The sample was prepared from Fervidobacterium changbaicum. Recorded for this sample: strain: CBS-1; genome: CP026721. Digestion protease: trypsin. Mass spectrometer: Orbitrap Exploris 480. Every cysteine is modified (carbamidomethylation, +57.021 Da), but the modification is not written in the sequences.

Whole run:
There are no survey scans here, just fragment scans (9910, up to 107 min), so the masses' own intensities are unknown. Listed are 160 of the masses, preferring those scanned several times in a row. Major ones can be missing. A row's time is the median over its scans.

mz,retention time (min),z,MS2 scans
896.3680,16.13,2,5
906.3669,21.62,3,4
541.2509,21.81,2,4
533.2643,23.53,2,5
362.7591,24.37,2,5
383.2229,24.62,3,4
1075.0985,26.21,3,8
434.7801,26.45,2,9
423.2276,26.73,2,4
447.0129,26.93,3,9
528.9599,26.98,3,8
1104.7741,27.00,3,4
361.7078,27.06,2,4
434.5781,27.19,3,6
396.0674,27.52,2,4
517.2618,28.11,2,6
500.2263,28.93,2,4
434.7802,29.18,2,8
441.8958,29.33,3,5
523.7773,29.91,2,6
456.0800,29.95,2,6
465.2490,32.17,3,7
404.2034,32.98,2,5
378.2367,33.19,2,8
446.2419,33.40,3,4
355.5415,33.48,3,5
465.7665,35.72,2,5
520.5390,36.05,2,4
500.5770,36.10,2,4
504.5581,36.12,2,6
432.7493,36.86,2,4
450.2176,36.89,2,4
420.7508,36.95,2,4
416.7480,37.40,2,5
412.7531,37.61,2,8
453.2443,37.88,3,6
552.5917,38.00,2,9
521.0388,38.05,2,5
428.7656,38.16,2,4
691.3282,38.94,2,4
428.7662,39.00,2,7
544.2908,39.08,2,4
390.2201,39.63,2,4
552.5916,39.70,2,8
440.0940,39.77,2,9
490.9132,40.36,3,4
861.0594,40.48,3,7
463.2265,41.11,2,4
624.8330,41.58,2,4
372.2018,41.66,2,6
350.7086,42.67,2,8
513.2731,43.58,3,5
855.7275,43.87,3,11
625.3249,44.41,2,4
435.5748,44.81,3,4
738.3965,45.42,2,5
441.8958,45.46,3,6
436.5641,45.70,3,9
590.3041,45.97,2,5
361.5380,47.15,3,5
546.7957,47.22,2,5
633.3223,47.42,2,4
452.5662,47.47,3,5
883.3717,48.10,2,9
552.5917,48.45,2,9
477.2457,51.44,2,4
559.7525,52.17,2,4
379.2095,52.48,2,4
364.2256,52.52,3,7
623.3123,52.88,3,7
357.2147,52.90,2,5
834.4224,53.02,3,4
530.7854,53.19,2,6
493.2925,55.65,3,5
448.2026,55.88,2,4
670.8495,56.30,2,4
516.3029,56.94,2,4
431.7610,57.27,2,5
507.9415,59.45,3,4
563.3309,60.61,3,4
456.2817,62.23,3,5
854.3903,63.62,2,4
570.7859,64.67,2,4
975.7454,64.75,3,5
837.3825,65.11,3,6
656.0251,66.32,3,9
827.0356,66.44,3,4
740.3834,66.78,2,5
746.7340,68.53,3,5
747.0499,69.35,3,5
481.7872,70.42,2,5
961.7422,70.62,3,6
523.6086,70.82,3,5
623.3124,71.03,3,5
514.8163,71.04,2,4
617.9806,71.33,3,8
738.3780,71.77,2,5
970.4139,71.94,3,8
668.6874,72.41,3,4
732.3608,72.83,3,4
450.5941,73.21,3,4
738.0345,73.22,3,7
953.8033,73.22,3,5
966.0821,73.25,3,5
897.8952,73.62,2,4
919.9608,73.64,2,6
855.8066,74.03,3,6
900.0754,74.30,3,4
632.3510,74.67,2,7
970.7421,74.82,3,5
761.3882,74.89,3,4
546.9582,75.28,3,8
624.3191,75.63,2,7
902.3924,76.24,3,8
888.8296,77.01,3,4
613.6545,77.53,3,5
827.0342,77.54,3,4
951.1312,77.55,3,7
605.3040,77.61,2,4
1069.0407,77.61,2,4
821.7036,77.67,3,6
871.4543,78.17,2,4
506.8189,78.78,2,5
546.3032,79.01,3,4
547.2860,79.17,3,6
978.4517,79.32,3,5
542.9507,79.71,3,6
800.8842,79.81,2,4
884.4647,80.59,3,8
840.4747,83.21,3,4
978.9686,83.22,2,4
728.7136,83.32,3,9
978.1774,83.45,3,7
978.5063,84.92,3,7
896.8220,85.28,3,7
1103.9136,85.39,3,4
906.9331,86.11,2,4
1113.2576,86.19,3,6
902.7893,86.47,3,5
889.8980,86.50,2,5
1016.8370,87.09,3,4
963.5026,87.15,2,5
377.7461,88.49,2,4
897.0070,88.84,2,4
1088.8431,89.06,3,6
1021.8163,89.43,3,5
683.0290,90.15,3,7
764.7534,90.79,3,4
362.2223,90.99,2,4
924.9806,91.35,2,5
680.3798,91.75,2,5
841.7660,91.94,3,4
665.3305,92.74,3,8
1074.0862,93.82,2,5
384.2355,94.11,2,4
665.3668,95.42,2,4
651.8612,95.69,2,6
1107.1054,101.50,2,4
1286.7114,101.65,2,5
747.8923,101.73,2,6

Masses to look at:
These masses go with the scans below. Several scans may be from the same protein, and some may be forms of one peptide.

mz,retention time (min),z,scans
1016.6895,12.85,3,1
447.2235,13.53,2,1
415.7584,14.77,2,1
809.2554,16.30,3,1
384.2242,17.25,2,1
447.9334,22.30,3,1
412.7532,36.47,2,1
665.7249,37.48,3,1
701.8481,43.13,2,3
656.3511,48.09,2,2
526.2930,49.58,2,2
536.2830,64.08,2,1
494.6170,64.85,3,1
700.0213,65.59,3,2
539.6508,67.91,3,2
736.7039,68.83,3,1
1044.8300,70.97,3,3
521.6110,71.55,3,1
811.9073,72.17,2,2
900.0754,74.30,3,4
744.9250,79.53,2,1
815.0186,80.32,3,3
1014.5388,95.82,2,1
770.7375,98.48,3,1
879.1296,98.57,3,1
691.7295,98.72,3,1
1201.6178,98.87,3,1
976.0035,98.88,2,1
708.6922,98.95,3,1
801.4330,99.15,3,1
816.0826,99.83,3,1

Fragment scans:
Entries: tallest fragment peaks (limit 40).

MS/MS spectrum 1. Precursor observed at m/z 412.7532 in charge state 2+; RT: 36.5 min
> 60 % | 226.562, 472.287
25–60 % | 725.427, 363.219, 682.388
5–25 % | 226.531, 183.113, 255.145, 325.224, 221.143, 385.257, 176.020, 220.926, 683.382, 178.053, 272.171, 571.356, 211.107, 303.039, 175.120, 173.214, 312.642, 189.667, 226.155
Shortlist: unassigned

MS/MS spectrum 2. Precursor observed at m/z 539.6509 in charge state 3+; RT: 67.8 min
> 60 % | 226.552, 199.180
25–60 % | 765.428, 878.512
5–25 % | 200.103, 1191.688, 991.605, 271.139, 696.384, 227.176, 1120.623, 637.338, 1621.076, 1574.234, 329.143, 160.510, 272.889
Shortlist:
1. IIAQAELIGLYERK - 90%
From: YbhB/YbcL family Raf kinase inhibitor-like protein (CBS1_00325, A0ABX5QPM0)
Fragment annotation: [(199.180, "a2"), (200.103, "internal AQ"), (227.176, "b2"), (271.139, "internal AQA"), (765.428, "y6"), (878.512, "y7"), (991.605, "y8"), (1120.623, "y9"), (1191.688, "y10")]

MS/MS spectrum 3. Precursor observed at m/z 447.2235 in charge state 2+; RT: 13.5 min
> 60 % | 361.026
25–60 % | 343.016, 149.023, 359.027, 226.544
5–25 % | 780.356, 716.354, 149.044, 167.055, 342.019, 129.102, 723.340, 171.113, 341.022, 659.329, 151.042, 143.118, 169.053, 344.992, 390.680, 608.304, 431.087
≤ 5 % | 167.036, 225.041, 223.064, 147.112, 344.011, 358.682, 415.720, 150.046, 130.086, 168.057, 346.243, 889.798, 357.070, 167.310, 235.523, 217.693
Shortlist:
1. LGDDM(+15.99)KAK - 90%
From: Ferredoxin (CBS1_07995, A0ABX5QT23)
Fragment annotation: [(129.102, "y1-H2O"), (130.086, "y1-NH3"), (143.118, "a2"), (147.112, "y1"), (171.113, "b2"), (346.243, "y3"), (358.682, "y7-CH4SO 2+"), (390.680, "y7 2+"), (608.304, "y5"), (659.329, "y6-CH4SO"), (716.354, "y7-CH4SO"), (723.340, "y6"), (780.356, "y7")]

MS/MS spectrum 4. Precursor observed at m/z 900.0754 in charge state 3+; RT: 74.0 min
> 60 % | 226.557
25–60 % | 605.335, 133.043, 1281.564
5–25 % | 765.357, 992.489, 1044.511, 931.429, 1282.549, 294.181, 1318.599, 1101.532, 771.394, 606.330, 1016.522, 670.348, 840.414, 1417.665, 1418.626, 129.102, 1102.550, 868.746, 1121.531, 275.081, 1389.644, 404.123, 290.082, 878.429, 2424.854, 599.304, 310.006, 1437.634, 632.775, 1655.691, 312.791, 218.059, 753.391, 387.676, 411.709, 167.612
Shortlist:
1. VRVDEATCIGCGVCENLCPDVFK - 99%
From: Ferredoxin (CBS1_07995, A0ABX5QT23)
Fragment annotation: [(129.102, "y1-H2O"), (133.043, "immonium C(cam)"), (218.059, "internal GC"), (275.081, "internal GCG"), (290.082, "internal CE"), (294.181, "y2"), (404.123, "internal CEN"), (599.304, "b5"), (605.335, "y5"), (632.775, "y10-NH3 2+"), (670.348, "b6"), (753.391, "b7-H2O"), (765.357, "y6"), (771.394, "b7"), (878.429, "y7"), (931.429, "b8"), (992.489, "y8"), (1016.522, "a9"), (1044.511, "b9"), (1101.532, "b10"), (1121.531, "y9"), (1281.564, "y10"), (1318.599, "b12"), (1417.665, "b13"), (1437.634, "y12")]

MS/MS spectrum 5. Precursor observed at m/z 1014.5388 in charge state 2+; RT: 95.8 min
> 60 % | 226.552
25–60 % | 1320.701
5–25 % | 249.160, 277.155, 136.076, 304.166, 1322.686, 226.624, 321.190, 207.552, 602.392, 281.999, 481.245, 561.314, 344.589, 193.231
Shortlist:
1. YIFGVQPDYTLEGTLIAK - 60%
From: ABC transporter substrate-binding protein (CBS1_09900, A0ABX5QUR6), if the peptide is right
Fragment annotation: [(136.076, "immonium Y"), (249.160, "a2"), (277.155, "b2"), (304.166, "internal FGV"), (481.245, "b4"), (602.392, "y6"), (1320.701, "y12")]

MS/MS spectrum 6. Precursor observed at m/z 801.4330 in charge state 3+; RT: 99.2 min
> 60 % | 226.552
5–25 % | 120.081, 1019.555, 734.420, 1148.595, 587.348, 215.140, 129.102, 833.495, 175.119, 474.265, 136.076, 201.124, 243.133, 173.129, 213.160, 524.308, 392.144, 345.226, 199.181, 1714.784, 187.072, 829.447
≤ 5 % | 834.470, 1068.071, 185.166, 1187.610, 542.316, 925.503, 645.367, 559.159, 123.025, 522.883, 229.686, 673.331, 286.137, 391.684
Shortlist:
1. VLSIEIGGTVGDIEGEVFLEAVR - 90%
From: CTP synthase (pyrG, A0ABX5QUF2)
Fragment annotation: [(120.081, "immonium F"), (175.119, "y1"), (185.166, "a2"), (213.160, "b2"), (286.137, "internal GDI"), (345.226, "y3"), (474.265, "y4"), (524.308, "b5-H2O"), (542.316, "b5"), (587.348, "y5"), (734.420, "y6"), (833.495, "y7"), (1019.555, "y9"), (1148.595, "y10")]

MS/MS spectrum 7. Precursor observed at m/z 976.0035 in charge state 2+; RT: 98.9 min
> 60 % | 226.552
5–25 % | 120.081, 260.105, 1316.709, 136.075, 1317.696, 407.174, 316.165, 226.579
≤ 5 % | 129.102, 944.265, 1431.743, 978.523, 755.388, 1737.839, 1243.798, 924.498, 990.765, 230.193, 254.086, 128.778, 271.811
Shortlist:
1. VCFIDPLQGTALAEFAAK - 90%
From: Branched-chain amino acid ABC transporter substrate-binding protein (CBS1_05020, A0ABX5QRP7)
Fragment annotation: [(120.081, "immonium F"), (129.102, "y1-H2O"), (260.105, "b2"), (407.174, "b3"), (978.523, "y10"), (1316.709, "y13"), (1431.743, "y14")]

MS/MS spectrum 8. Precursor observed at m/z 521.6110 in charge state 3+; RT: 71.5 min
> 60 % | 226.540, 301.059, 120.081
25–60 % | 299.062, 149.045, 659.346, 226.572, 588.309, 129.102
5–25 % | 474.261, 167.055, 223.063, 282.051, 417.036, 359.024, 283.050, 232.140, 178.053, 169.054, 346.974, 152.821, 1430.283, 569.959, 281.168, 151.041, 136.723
Shortlist:
1. VKDLVDSFANELGR - 90%
From: Uncharacterized protein (CBS1_07090, A0ABX5QSU5)
Fragment annotation: [(120.081, "immonium F"), (232.140, "y2"), (474.261, "y4"), (588.309, "y5"), (659.346, "y6")]

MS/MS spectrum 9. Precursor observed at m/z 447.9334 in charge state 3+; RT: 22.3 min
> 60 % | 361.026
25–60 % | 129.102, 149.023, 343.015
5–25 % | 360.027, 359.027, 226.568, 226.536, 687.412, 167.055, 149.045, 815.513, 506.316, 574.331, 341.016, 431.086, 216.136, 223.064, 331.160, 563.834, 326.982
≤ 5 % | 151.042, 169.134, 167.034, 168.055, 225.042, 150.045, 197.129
Shortlist:
1. SKDPVKINTAIR - 90%
From: Branched-chain amino acid ABC transporter substrate-binding protein (CBS1_05020, A0ABX5QRP7)
Fragment annotation: [(216.136, "b2"), (331.160, "b3"), (506.316, "y9 2+"), (563.834, "y10 2+"), (574.331, "y5"), (687.412, "y6"), (815.513, "y7")]

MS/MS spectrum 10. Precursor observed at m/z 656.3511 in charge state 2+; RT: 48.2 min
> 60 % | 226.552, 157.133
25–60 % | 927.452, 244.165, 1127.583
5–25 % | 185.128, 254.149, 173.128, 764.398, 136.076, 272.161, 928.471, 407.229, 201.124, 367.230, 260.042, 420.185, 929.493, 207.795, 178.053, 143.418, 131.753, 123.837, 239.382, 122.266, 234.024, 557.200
Shortlist:
1. AISIYQQTYPK - 99%
From: ABC transporter substrate-binding protein (CBS1_09900, A0ABX5QUR6)
Fragment annotation: [(136.076, "immonium Y"), (157.133, "a2"), (173.128, "internal IS-CO"), (185.128, "b2"), (201.124, "internal IS"), (244.165, "y2"), (254.149, "b3-H2O"), (272.161, "b3"), (367.230, "b4-H2O"), (407.229, "y3"), (420.185, "internal YQQ"), (764.398, "y6"), (927.452, "y7"), (1127.583, "y9")]

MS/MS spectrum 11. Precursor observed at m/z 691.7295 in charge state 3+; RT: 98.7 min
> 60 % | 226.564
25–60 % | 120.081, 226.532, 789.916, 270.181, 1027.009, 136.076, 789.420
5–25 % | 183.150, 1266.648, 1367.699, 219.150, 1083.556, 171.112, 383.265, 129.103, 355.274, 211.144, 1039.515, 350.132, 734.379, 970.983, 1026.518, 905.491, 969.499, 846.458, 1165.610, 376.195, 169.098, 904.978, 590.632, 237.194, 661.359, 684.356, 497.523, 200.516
Shortlist:
1. IGVLLPLTGGISAFGDWTKK - 90%
From: Branched-chain amino acid ABC transporter substrate-binding protein (CBS1_05020, A0ABX5QRP7)
Fragment annotation: [(120.081, "immonium F"), (129.103, "y1-H2O"), (171.112, "b2"), (270.181, "b3"), (383.265, "b4"), (684.356, "y13 2+"), (734.379, "y6"), (789.420, "y15 2+"), (789.916, "y15 2+ isotope"), (1039.515, "y9"), (1266.648, "y12"), (1367.699, "y13")]

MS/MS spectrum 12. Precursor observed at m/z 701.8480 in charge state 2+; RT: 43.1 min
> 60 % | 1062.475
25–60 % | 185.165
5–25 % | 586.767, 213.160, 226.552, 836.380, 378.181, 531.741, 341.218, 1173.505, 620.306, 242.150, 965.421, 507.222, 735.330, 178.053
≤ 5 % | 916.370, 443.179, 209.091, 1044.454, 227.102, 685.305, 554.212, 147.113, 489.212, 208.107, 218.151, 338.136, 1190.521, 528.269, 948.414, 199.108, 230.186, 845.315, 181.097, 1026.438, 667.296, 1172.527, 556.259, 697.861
Shortlist:
1. VLQPETDLECAK - 99%
From: Ferredoxin (CBS1_07995, A0ABX5QT23)
Fragment annotation: [(147.113, "y1"), (185.165, "a2"), (199.108, "internal PE-CO"), (209.091, "internal PE-H2O"), (213.160, "b2"), (218.151, "y2"), (227.102, "internal PE"), (242.150, "internal LQ"), (341.218, "b3"), (378.181, "y3"), (443.179, "internal PETD"), (489.212, "y4-H2O"), (507.222, "y4"), (531.741, "y9 2+"), (556.259, "internal PETDL"), (586.767, "y10-H2O 2+"), (620.306, "y5"), (685.305, "internal PETDLE"), (735.330, "y6"), (836.380, "y7"), (965.421, "y8"), (1044.454, "y9-H2O"), (1062.475, "y9"), (1172.527, "y10-H2O"), (1173.505, "y10-NH3")]

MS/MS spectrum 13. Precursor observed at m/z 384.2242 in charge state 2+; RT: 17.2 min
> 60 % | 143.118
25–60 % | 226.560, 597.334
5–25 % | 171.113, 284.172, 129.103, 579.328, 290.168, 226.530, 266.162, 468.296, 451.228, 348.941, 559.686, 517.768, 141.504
Shortlist:
1. GIELAHK - 70%
From: Branched-chain amino acid ABC transporter substrate-binding protein (CBS1_05020, A0ABX5QRP7), if the peptide is right
Fragment annotation: [(129.103, "y1-H2O"), (143.118, "a2"), (171.113, "b2"), (266.162, "y2-H2O"), (284.172, "y2"), (290.168, "y5-H2O 2+"), (451.228, "internal ELAH"), (468.296, "y4"), (579.328, "y5-H2O"), (597.334, "y5")]

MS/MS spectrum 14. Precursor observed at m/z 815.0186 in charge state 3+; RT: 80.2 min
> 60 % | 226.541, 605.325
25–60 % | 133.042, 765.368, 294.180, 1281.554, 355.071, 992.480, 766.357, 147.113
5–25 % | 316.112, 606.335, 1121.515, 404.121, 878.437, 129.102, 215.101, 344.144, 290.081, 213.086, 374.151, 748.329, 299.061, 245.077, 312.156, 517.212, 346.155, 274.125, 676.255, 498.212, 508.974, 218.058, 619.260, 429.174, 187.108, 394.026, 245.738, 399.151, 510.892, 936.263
Against scan 4, this peptide measures about 255.17 Da lighter. Shared peaks include scan 4's y2, y5, y6, y7, y8, y9 and y10. Shifted by that mass: scan 4's b8 to 676.255 (b6 here).
Shortlist:
1. VDEATCIGCGVCENLCPDVFK - 99%
From: Ferredoxin (CBS1_07995, A0ABX5QT23)
Fragment annotation: [(129.102, "y1-H2O"), (133.042, "immonium C(cam)"), (147.113, "y1"), (187.108, "a2"), (213.086, "internal PD"), (215.101, "b2"), (218.058, "internal GC"), (245.077, "internal DE"), (290.081, "internal CE"), (294.180, "y2"), (312.156, "internal PDV"), (316.112, "internal DEA"), (344.144, "b3"), (404.121, "internal CEN"), (498.212, "b5-H2O"), (605.325, "y5"), (676.255, "b6"), (748.329, "y6-NH3"), (765.368, "y6"), (878.437, "y7"), (992.480, "y8"), (1121.515, "y9"), (1281.554, "y10")]

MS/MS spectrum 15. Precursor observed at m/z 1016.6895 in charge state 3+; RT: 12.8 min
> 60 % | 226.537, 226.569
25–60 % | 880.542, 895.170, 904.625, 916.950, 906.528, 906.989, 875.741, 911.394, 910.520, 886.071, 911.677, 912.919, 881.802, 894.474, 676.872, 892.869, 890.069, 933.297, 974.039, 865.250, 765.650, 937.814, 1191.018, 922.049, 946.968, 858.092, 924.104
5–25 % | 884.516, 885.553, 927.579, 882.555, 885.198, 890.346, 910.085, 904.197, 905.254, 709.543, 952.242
Shortlist: not identified

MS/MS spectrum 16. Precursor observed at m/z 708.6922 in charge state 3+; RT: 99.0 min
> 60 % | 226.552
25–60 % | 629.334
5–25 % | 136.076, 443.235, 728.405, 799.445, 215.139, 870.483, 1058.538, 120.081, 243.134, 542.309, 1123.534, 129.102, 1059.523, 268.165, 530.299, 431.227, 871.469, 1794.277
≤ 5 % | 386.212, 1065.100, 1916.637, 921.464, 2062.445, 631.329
Shortlist:
1. EIYPGLYVMGMAAVSVGGGPR - 99%
Fragment annotation: [(136.076, "immonium Y"), (215.139, "a2"), (243.134, "b2"), (268.165, "internal PGL"), (386.212, "y4"), (431.227, "internal IYPG"), (443.235, "y5"), (530.299, "internal PGLYV"), (542.309, "y6"), (629.334, "y7"), (728.405, "y8"), (799.445, "y9"), (870.483, "y10"), (1058.538, "y12"), (1123.534, "b10")]

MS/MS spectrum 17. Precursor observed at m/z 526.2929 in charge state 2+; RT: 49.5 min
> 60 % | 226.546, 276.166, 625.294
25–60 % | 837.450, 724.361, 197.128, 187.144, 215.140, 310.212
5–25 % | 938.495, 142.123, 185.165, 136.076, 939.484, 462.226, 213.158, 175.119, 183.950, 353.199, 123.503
Shortlist:
1. ITLVYADTR - 99%
From: Branched-chain amino acid ABC transporter substrate-binding protein (CBS1_05020, A0ABX5QRP7)
Fragment annotation: [(136.076, "immonium Y"), (175.119, "y1"), (185.165, "internal LV-CO"), (187.144, "a2"), (197.128, "b2-H2O"), (213.158, "internal LV"), (215.140, "b2"), (276.166, "y2"), (310.212, "b3-H2O"), (462.226, "y4"), (625.294, "y5"), (724.361, "y6"), (837.450, "y7"), (938.495, "y8")]

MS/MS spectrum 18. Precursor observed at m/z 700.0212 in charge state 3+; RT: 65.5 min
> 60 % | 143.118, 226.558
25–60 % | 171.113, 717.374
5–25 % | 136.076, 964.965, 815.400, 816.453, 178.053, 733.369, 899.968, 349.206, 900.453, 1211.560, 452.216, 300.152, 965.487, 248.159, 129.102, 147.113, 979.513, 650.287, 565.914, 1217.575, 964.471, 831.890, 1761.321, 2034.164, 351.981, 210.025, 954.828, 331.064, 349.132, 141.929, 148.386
Shortlist:
1. AVEGLYFTTHYVPEAATTK - 99%
From: Branched-chain amino acid ABC transporter substrate-binding protein (CBS1_05020, A0ABX5QRP7)
Fragment annotation: [(129.102, "y1-H2O"), (136.076, "immonium Y"), (143.118, "a2"), (147.113, "y1"), (171.113, "b2"), (248.159, "y2"), (300.152, "b3"), (349.206, "y3"), (717.374, "y7"), (733.369, "y13 2+"), (816.453, "y8"), (899.968, "y16 2+"), (964.471, "y17 2+"), (964.965, "y17 2+ isotope"), (979.513, "y9")]

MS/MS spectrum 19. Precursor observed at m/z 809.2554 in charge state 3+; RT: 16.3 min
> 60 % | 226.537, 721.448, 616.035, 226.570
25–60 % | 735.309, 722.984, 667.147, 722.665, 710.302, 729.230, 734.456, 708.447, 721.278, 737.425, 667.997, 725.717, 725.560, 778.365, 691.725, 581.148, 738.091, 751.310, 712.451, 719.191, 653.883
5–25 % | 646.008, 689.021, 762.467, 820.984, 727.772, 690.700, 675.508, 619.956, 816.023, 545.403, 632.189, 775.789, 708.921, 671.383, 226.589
Shortlist: unassigned

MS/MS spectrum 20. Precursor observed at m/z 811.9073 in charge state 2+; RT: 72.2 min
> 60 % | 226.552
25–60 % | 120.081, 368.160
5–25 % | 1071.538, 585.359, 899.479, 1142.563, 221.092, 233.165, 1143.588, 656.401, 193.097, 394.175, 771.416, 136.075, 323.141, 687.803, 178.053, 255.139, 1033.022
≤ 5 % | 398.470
Shortlist:
1. GYFIAGDGADAPELVK - 99%
From: Branched-chain amino acid ABC transporter substrate-binding protein (CBS1_05020, A0ABX5QRP7)
Fragment annotation: [(120.081, "immonium F"), (136.075, "immonium Y"), (193.097, "a2"), (221.092, "b2"), (368.160, "b3"), (585.359, "y5"), (656.401, "y6"), (771.416, "y7"), (899.479, "y9"), (1071.538, "y11"), (1142.563, "y12")]

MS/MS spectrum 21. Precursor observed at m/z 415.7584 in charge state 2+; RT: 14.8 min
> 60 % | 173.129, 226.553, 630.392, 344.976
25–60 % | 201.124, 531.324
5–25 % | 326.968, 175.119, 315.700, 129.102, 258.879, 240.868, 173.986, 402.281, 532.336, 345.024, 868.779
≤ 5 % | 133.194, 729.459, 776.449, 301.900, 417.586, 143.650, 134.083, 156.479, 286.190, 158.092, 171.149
Shortlist:
1. TVVEVKR - 99%
From: ABC transporter substrate-binding protein (CBS1_09900, A0ABX5QUR6)
Fragment annotation: [(158.092, "y1-NH3"), (173.129, "a2"), (175.119, "y1"), (201.124, "b2"), (286.190, "y2-NH3"), (315.700, "y5 2+"), (402.281, "y3"), (531.324, "y4"), (630.392, "y5"), (729.459, "y6")]

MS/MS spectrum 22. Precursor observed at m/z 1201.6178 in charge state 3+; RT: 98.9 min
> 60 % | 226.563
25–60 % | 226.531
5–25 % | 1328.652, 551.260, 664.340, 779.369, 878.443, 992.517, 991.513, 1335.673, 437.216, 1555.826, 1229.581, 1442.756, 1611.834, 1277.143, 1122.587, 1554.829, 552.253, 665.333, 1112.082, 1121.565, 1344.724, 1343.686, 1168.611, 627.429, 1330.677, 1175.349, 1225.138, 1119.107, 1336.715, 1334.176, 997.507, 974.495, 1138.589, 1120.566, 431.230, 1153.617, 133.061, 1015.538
Shortlist:
1. TIAYAIHADDTGVILGPSFVVKPSVFYTFTTGTN - 60%
Fragment annotation: [(133.061, "y1"), (431.230, "b4-H2O"), (1229.581, "b12"), (1328.652, "b13"), (1554.829, "b15"), (1555.826, "b29 2+"), (1611.834, "b16")]

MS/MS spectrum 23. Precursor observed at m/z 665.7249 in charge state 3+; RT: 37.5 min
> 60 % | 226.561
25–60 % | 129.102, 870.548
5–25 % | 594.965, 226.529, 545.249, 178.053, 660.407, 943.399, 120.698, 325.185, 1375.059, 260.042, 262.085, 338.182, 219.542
Shortlist:
1. KVPQVAVTSTNPLVTQGKK - 60%
From: Branched-chain amino acid ABC transporter substrate-binding protein (CBS1_05020, A0ABX5QRP7), if the peptide is right
Fragment annotation: [(129.102, "y1-H2O"), (660.407, "y6"), (870.548, "y8")]

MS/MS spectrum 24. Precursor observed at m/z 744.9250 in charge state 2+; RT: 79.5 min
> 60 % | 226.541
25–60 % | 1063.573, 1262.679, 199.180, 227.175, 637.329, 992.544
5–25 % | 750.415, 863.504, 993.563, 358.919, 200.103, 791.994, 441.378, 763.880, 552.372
Compared with scan 2, this peptide measures about 128.10 Da lighter. Shared peaks include that scan's b2. Shifted by that mass: scan 2's y6 to 637.329 (y5 here), y7 to 750.415 (y6 here), y8 to 863.504 (y7 here), y9 to 992.544 (y8 here), y10 to 1063.573 (y9 here).
Shortlist:
1. IIAQAELIGLYER - 99%
From: YbhB/YbcL family Raf kinase inhibitor-like protein (CBS1_00325, A0ABX5QPM0)
Fragment annotation: [(199.180, "a2"), (200.103, "internal AQ"), (227.175, "b2"), (637.329, "y5"), (750.415, "y6"), (863.504, "y7"), (992.544, "y8"), (1063.573, "y9"), (1262.679, "y11")]

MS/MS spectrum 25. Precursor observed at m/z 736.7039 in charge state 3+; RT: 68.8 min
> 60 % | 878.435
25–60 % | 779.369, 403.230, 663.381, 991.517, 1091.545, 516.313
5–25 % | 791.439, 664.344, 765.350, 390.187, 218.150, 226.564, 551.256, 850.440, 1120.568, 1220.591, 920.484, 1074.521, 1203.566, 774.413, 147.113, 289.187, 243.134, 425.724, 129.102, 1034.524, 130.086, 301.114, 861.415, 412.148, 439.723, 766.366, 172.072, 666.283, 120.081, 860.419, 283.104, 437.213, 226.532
Shortlist: not identified

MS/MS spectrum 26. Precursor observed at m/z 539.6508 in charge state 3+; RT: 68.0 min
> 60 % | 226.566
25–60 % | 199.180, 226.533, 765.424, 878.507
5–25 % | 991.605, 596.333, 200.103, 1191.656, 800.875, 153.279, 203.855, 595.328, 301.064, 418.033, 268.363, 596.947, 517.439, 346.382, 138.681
The same precursor as scan 2 and at about the same time. Recurring here: scan 2's y6, y7 and y8.
Shortlist:
1. IIAQAELIGLYERK - 90%
From: YbhB/YbcL family Raf kinase inhibitor-like protein (CBS1_00325, A0ABX5QPM0)
Fragment annotation: [(199.180, "a2"), (595.328, "y4"), (596.333, "y10 2+"), (765.424, "y6"), (878.507, "y7"), (991.605, "y8"), (1191.656, "y10")]

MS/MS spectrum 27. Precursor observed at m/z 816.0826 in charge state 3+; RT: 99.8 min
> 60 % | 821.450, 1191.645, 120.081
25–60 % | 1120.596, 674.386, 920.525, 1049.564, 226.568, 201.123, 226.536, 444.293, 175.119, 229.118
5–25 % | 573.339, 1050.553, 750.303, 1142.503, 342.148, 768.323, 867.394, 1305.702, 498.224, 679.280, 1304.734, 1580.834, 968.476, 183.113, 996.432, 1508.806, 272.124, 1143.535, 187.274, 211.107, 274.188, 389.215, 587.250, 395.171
Shortlist:
1. EVMSSYAVAGFIAAEVFTEGLVR - 99%
From: ABC transporter substrate-binding protein (CBS1_09900, A0ABX5QUR6)
Fragment annotation: [(120.081, "immonium F"), (175.119, "y1"), (201.123, "a2"), (211.107, "b2-H2O"), (229.118, "b2"), (272.124, "internal AAE"), (274.188, "y2"), (342.148, "b3-H2O"), (444.293, "y4"), (573.339, "y5"), (674.386, "y6"), (679.280, "b6-H2O"), (750.303, "b7-H2O"), (768.323, "b7"), (821.450, "y7"), (867.394, "b8"), (920.525, "y8"), (1049.564, "y9"), (1120.596, "y10"), (1142.503, "b11"), (1191.645, "y11"), (1304.734, "y12"), (1508.806, "y14")]

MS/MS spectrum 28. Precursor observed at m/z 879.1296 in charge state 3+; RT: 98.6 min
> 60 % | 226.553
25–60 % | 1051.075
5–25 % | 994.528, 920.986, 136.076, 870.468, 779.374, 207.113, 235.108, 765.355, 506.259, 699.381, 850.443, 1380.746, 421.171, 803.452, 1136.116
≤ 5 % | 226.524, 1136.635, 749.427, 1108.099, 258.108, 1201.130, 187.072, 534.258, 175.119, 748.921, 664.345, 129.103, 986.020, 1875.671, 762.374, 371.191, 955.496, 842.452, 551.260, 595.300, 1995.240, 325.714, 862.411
Shortlist:
1. YAEGIIFTGWVPLATPDRPEFVR isolated at M+1 - 99%
From: ABC transporter substrate-binding protein (CBS1_09900, A0ABX5QUR6)
Fragment annotation: [(136.076, "immonium Y"), (175.119, "y1"), (187.072, "internal EG"), (207.113, "a2"), (235.108, "b2"), (258.108, "internal AEG"), (371.191, "internal AEGI"), (421.171, "b4"), (506.259, "a5"), (534.258, "b5"), (699.381, "y12 2+"), (748.921, "y13 2+"), (749.427, "y13 2+ isotope"), (803.452, "y6"), (870.468, "y15 2+"), (920.986, "y16 2+"), (986.020, "b18-NH3 2+"), (994.528, "b18 2+"), (1051.075, "y18 2+"), (1136.116, "y20 2+"), (1380.746, "y12-NH3")]

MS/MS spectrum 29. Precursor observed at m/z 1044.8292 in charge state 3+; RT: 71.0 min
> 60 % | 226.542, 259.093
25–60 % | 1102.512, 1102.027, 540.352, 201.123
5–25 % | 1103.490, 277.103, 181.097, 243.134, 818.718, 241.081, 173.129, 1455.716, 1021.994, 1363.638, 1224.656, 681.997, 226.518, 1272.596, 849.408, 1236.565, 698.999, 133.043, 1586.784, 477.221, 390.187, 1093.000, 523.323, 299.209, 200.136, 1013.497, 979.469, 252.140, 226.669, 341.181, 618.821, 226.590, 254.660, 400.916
Shortlist:
1. AKVLQPETDLECAKDAADSCPTAAISIEE - 90%
From: Ferredoxin (CBS1_07995, A0ABX5QT23)
Fragment annotation: [(133.043, "immonium C(cam)"), (200.136, "b2"), (259.093, "y2-H2O"), (277.103, "y2"), (299.209, "b3"), (341.181, "internal PTAA"), (390.187, "y3"), (477.221, "y4"), (523.323, "b5-NH3"), (540.352, "b5"), (1021.994, "b19 2+"), (1093.000, "b20-H2O 2+"), (1224.656, "b11"), (1236.565, "b23 2+"), (1363.638, "b26-NH3 2+"), (1455.716, "b13")]

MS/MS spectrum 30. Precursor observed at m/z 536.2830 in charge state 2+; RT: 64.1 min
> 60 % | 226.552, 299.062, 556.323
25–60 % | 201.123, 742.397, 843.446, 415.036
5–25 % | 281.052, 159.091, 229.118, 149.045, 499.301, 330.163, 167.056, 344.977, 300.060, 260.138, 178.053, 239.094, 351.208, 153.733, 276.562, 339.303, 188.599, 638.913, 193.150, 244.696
Shortlist:
1. DITWGPNIR - 70%
2. DITWGPNLR - 25%
From: ABC transporter substrate-binding protein (CBS1_09900, A0ABX5QUR6)
Fragment annotation (first sequence): [(159.091, "immonium W"), (201.123, "a2"), (229.118, "b2"), (330.163, "b3"), (499.301, "y4"), (556.323, "y5"), (742.397, "y6"), (843.446, "y7")]

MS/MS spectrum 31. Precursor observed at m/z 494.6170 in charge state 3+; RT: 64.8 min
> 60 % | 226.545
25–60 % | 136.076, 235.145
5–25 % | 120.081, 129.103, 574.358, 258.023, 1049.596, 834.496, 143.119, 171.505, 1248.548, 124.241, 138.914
Shortlist:
1. VYAVNTFLELKGK - 90%
From: YbhB/YbcL family Raf kinase inhibitor-like protein (CBS1_00325, A0ABX5QPM0)
Fragment annotation: [(120.081, "immonium F"), (129.103, "y1-H2O"), (136.076, "immonium Y"), (235.145, "a2"), (574.358, "y5"), (834.496, "y7"), (1049.596, "y9")]

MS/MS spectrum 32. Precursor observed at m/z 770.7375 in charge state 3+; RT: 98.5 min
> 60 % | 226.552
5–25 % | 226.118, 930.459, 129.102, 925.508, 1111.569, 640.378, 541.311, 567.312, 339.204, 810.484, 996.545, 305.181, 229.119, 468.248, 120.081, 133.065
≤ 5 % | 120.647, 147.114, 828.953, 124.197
Shortlist:
1. GVPQIEVTFDIDADGIVHVSAK - 90%
From: Chaperone protein DnaK (dnaK, A0ABX5QS20)
Fragment annotation: [(120.081, "immonium F"), (129.102, "a2"), (147.114, "y1"), (305.181, "y3"), (339.204, "internal PQI"), (468.248, "internal PQIE"), (541.311, "y5"), (567.312, "internal PQIEV"), (640.378, "y6"), (810.484, "y8"), (925.508, "y9"), (996.545, "y10"), (1111.569, "y11")]

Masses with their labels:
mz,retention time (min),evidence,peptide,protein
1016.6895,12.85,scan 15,unassigned,-
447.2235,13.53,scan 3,LGDDM(+15.99)KAK,Ferredoxin (A0ABX5QT23)
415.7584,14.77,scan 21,TVVEVKR,ABC transporter substrate-binding protein (A0ABX5QUR6)
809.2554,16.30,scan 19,unassigned,-
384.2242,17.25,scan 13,GIELAHK (uncertain),"Branched-chain amino acid ABC transporter substrate-binding protein (A0ABX5QRP7), if the peptide is right"
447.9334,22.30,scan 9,SKDPVKINTAIR,Branched-chain amino acid ABC transporter substrate-binding protein (A0ABX5QRP7)
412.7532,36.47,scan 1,unassigned,-
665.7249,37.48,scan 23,KVPQVAVTSTNPLVTQGKK (uncertain),"Branched-chain amino acid ABC transporter substrate-binding protein (A0ABX5QRP7), if the peptide is right"
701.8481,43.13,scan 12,VLQPETDLECAK,Ferredoxin (A0ABX5QT23)
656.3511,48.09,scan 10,AISIYQQTYPK,ABC transporter substrate-binding protein (A0ABX5QUR6)
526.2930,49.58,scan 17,ITLVYADTR,Branched-chain amino acid ABC transporter substrate-binding protein (A0ABX5QRP7)
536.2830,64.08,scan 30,DITWGPNIR (I or L uncertain),ABC transporter substrate-binding protein (A0ABX5QUR6)
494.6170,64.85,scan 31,VYAVNTFLELKGK,YbhB/YbcL family Raf kinase inhibitor-like protein (A0ABX5QPM0)
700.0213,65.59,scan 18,AVEGLYFTTHYVPEAATTK,Branched-chain amino acid ABC transporter substrate-binding protein (A0ABX5QRP7)
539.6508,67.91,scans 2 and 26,IIAQAELIGLYERK,YbhB/YbcL family Raf kinase inhibitor-like protein (A0ABX5QPM0)
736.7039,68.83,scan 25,unassigned,-
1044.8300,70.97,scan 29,AKVLQPETDLECAKDAADSCPTAAISIEE,Ferredoxin (A0ABX5QT23)
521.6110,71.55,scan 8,VKDLVDSFANELGR,Uncharacterized protein (A0ABX5QSU5)
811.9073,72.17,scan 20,GYFIAGDGADAPELVK,Branched-chain amino acid ABC transporter substrate-binding protein (A0ABX5QRP7)
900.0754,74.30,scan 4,VRVDEATCIGCGVCENLCPDVFK,Ferredoxin (A0ABX5QT23)
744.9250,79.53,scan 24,IIAQAELIGLYER,YbhB/YbcL family Raf kinase inhibitor-like protein (A0ABX5QPM0)
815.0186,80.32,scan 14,VDEATCIGCGVCENLCPDVFK,Ferredoxin (A0ABX5QT23)
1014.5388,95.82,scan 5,YIFGVQPDYTLEGTLIAK (uncertain),"ABC transporter substrate-binding protein (A0ABX5QUR6), if the peptide is right"
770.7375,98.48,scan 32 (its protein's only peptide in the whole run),GVPQIEVTFDIDADGIVHVSAK,dnaK (rests on one peptide)
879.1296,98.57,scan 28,YAEGIIFTGWVPLATPDRPEFVR isolated at M+1,ABC transporter substrate-binding protein (A0ABX5QUR6)
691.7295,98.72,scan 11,IGVLLPLTGGISAFGDWTKK,Branched-chain amino acid ABC transporter substrate-binding protein (A0ABX5QRP7)
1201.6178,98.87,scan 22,TIAYAIHADDTGVILGPSFVVKPSVFYTFTTGTN (uncertain),-
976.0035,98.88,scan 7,VCFIDPLQGTALAEFAAK,Branched-chain amino acid ABC transporter substrate-binding protein (A0ABX5QRP7)
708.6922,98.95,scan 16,EIYPGLYVMGMAAVSVGGGPR,-
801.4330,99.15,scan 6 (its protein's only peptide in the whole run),VLSIEIGGTVGDIEGEVFLEAVR,pyrG (rests on one peptide)
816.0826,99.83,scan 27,EVMSSYAVAGFIAAEVFTEGLVR,ABC transporter substrate-binding protein (A0ABX5QUR6)

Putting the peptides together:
- Scans 2, 24, 26 and 31: 3 peptides of YbhB/YbcL family Raf kinase inhibitor-like protein (CBS1_00325, A0ABX5QPM0). These scans cover residues 115-127 and 141-154 of its 154 residues.
- Scans 3, 4, 12, 14 and 29: 5 peptides of Ferredoxin (CBS1_07995, A0ABX5QT23). These scans cover residues 3-60 of its 60 residues.
- Scans 7, 9, 11, 17, 18 and 20: 6 peptides of Branched-chain amino acid ABC transporter substrate-binding protein (CBS1_05020, A0ABX5QRP7). These scans cover residues 22-41, 58-66, 131-148, 235-250, 255-273 and 313-324 of its 370 residues. Scans 13 and 23 may belong here too.
- Scans 10, 21, 27, 28 and 30: 5 peptides of ABC transporter substrate-binding protein (CBS1_09900, A0ABX5QUR6). These scans cover residues 83-89, 266-288, 293-326 and 353-361 of its 386 residues. Scan 5 may belong here too.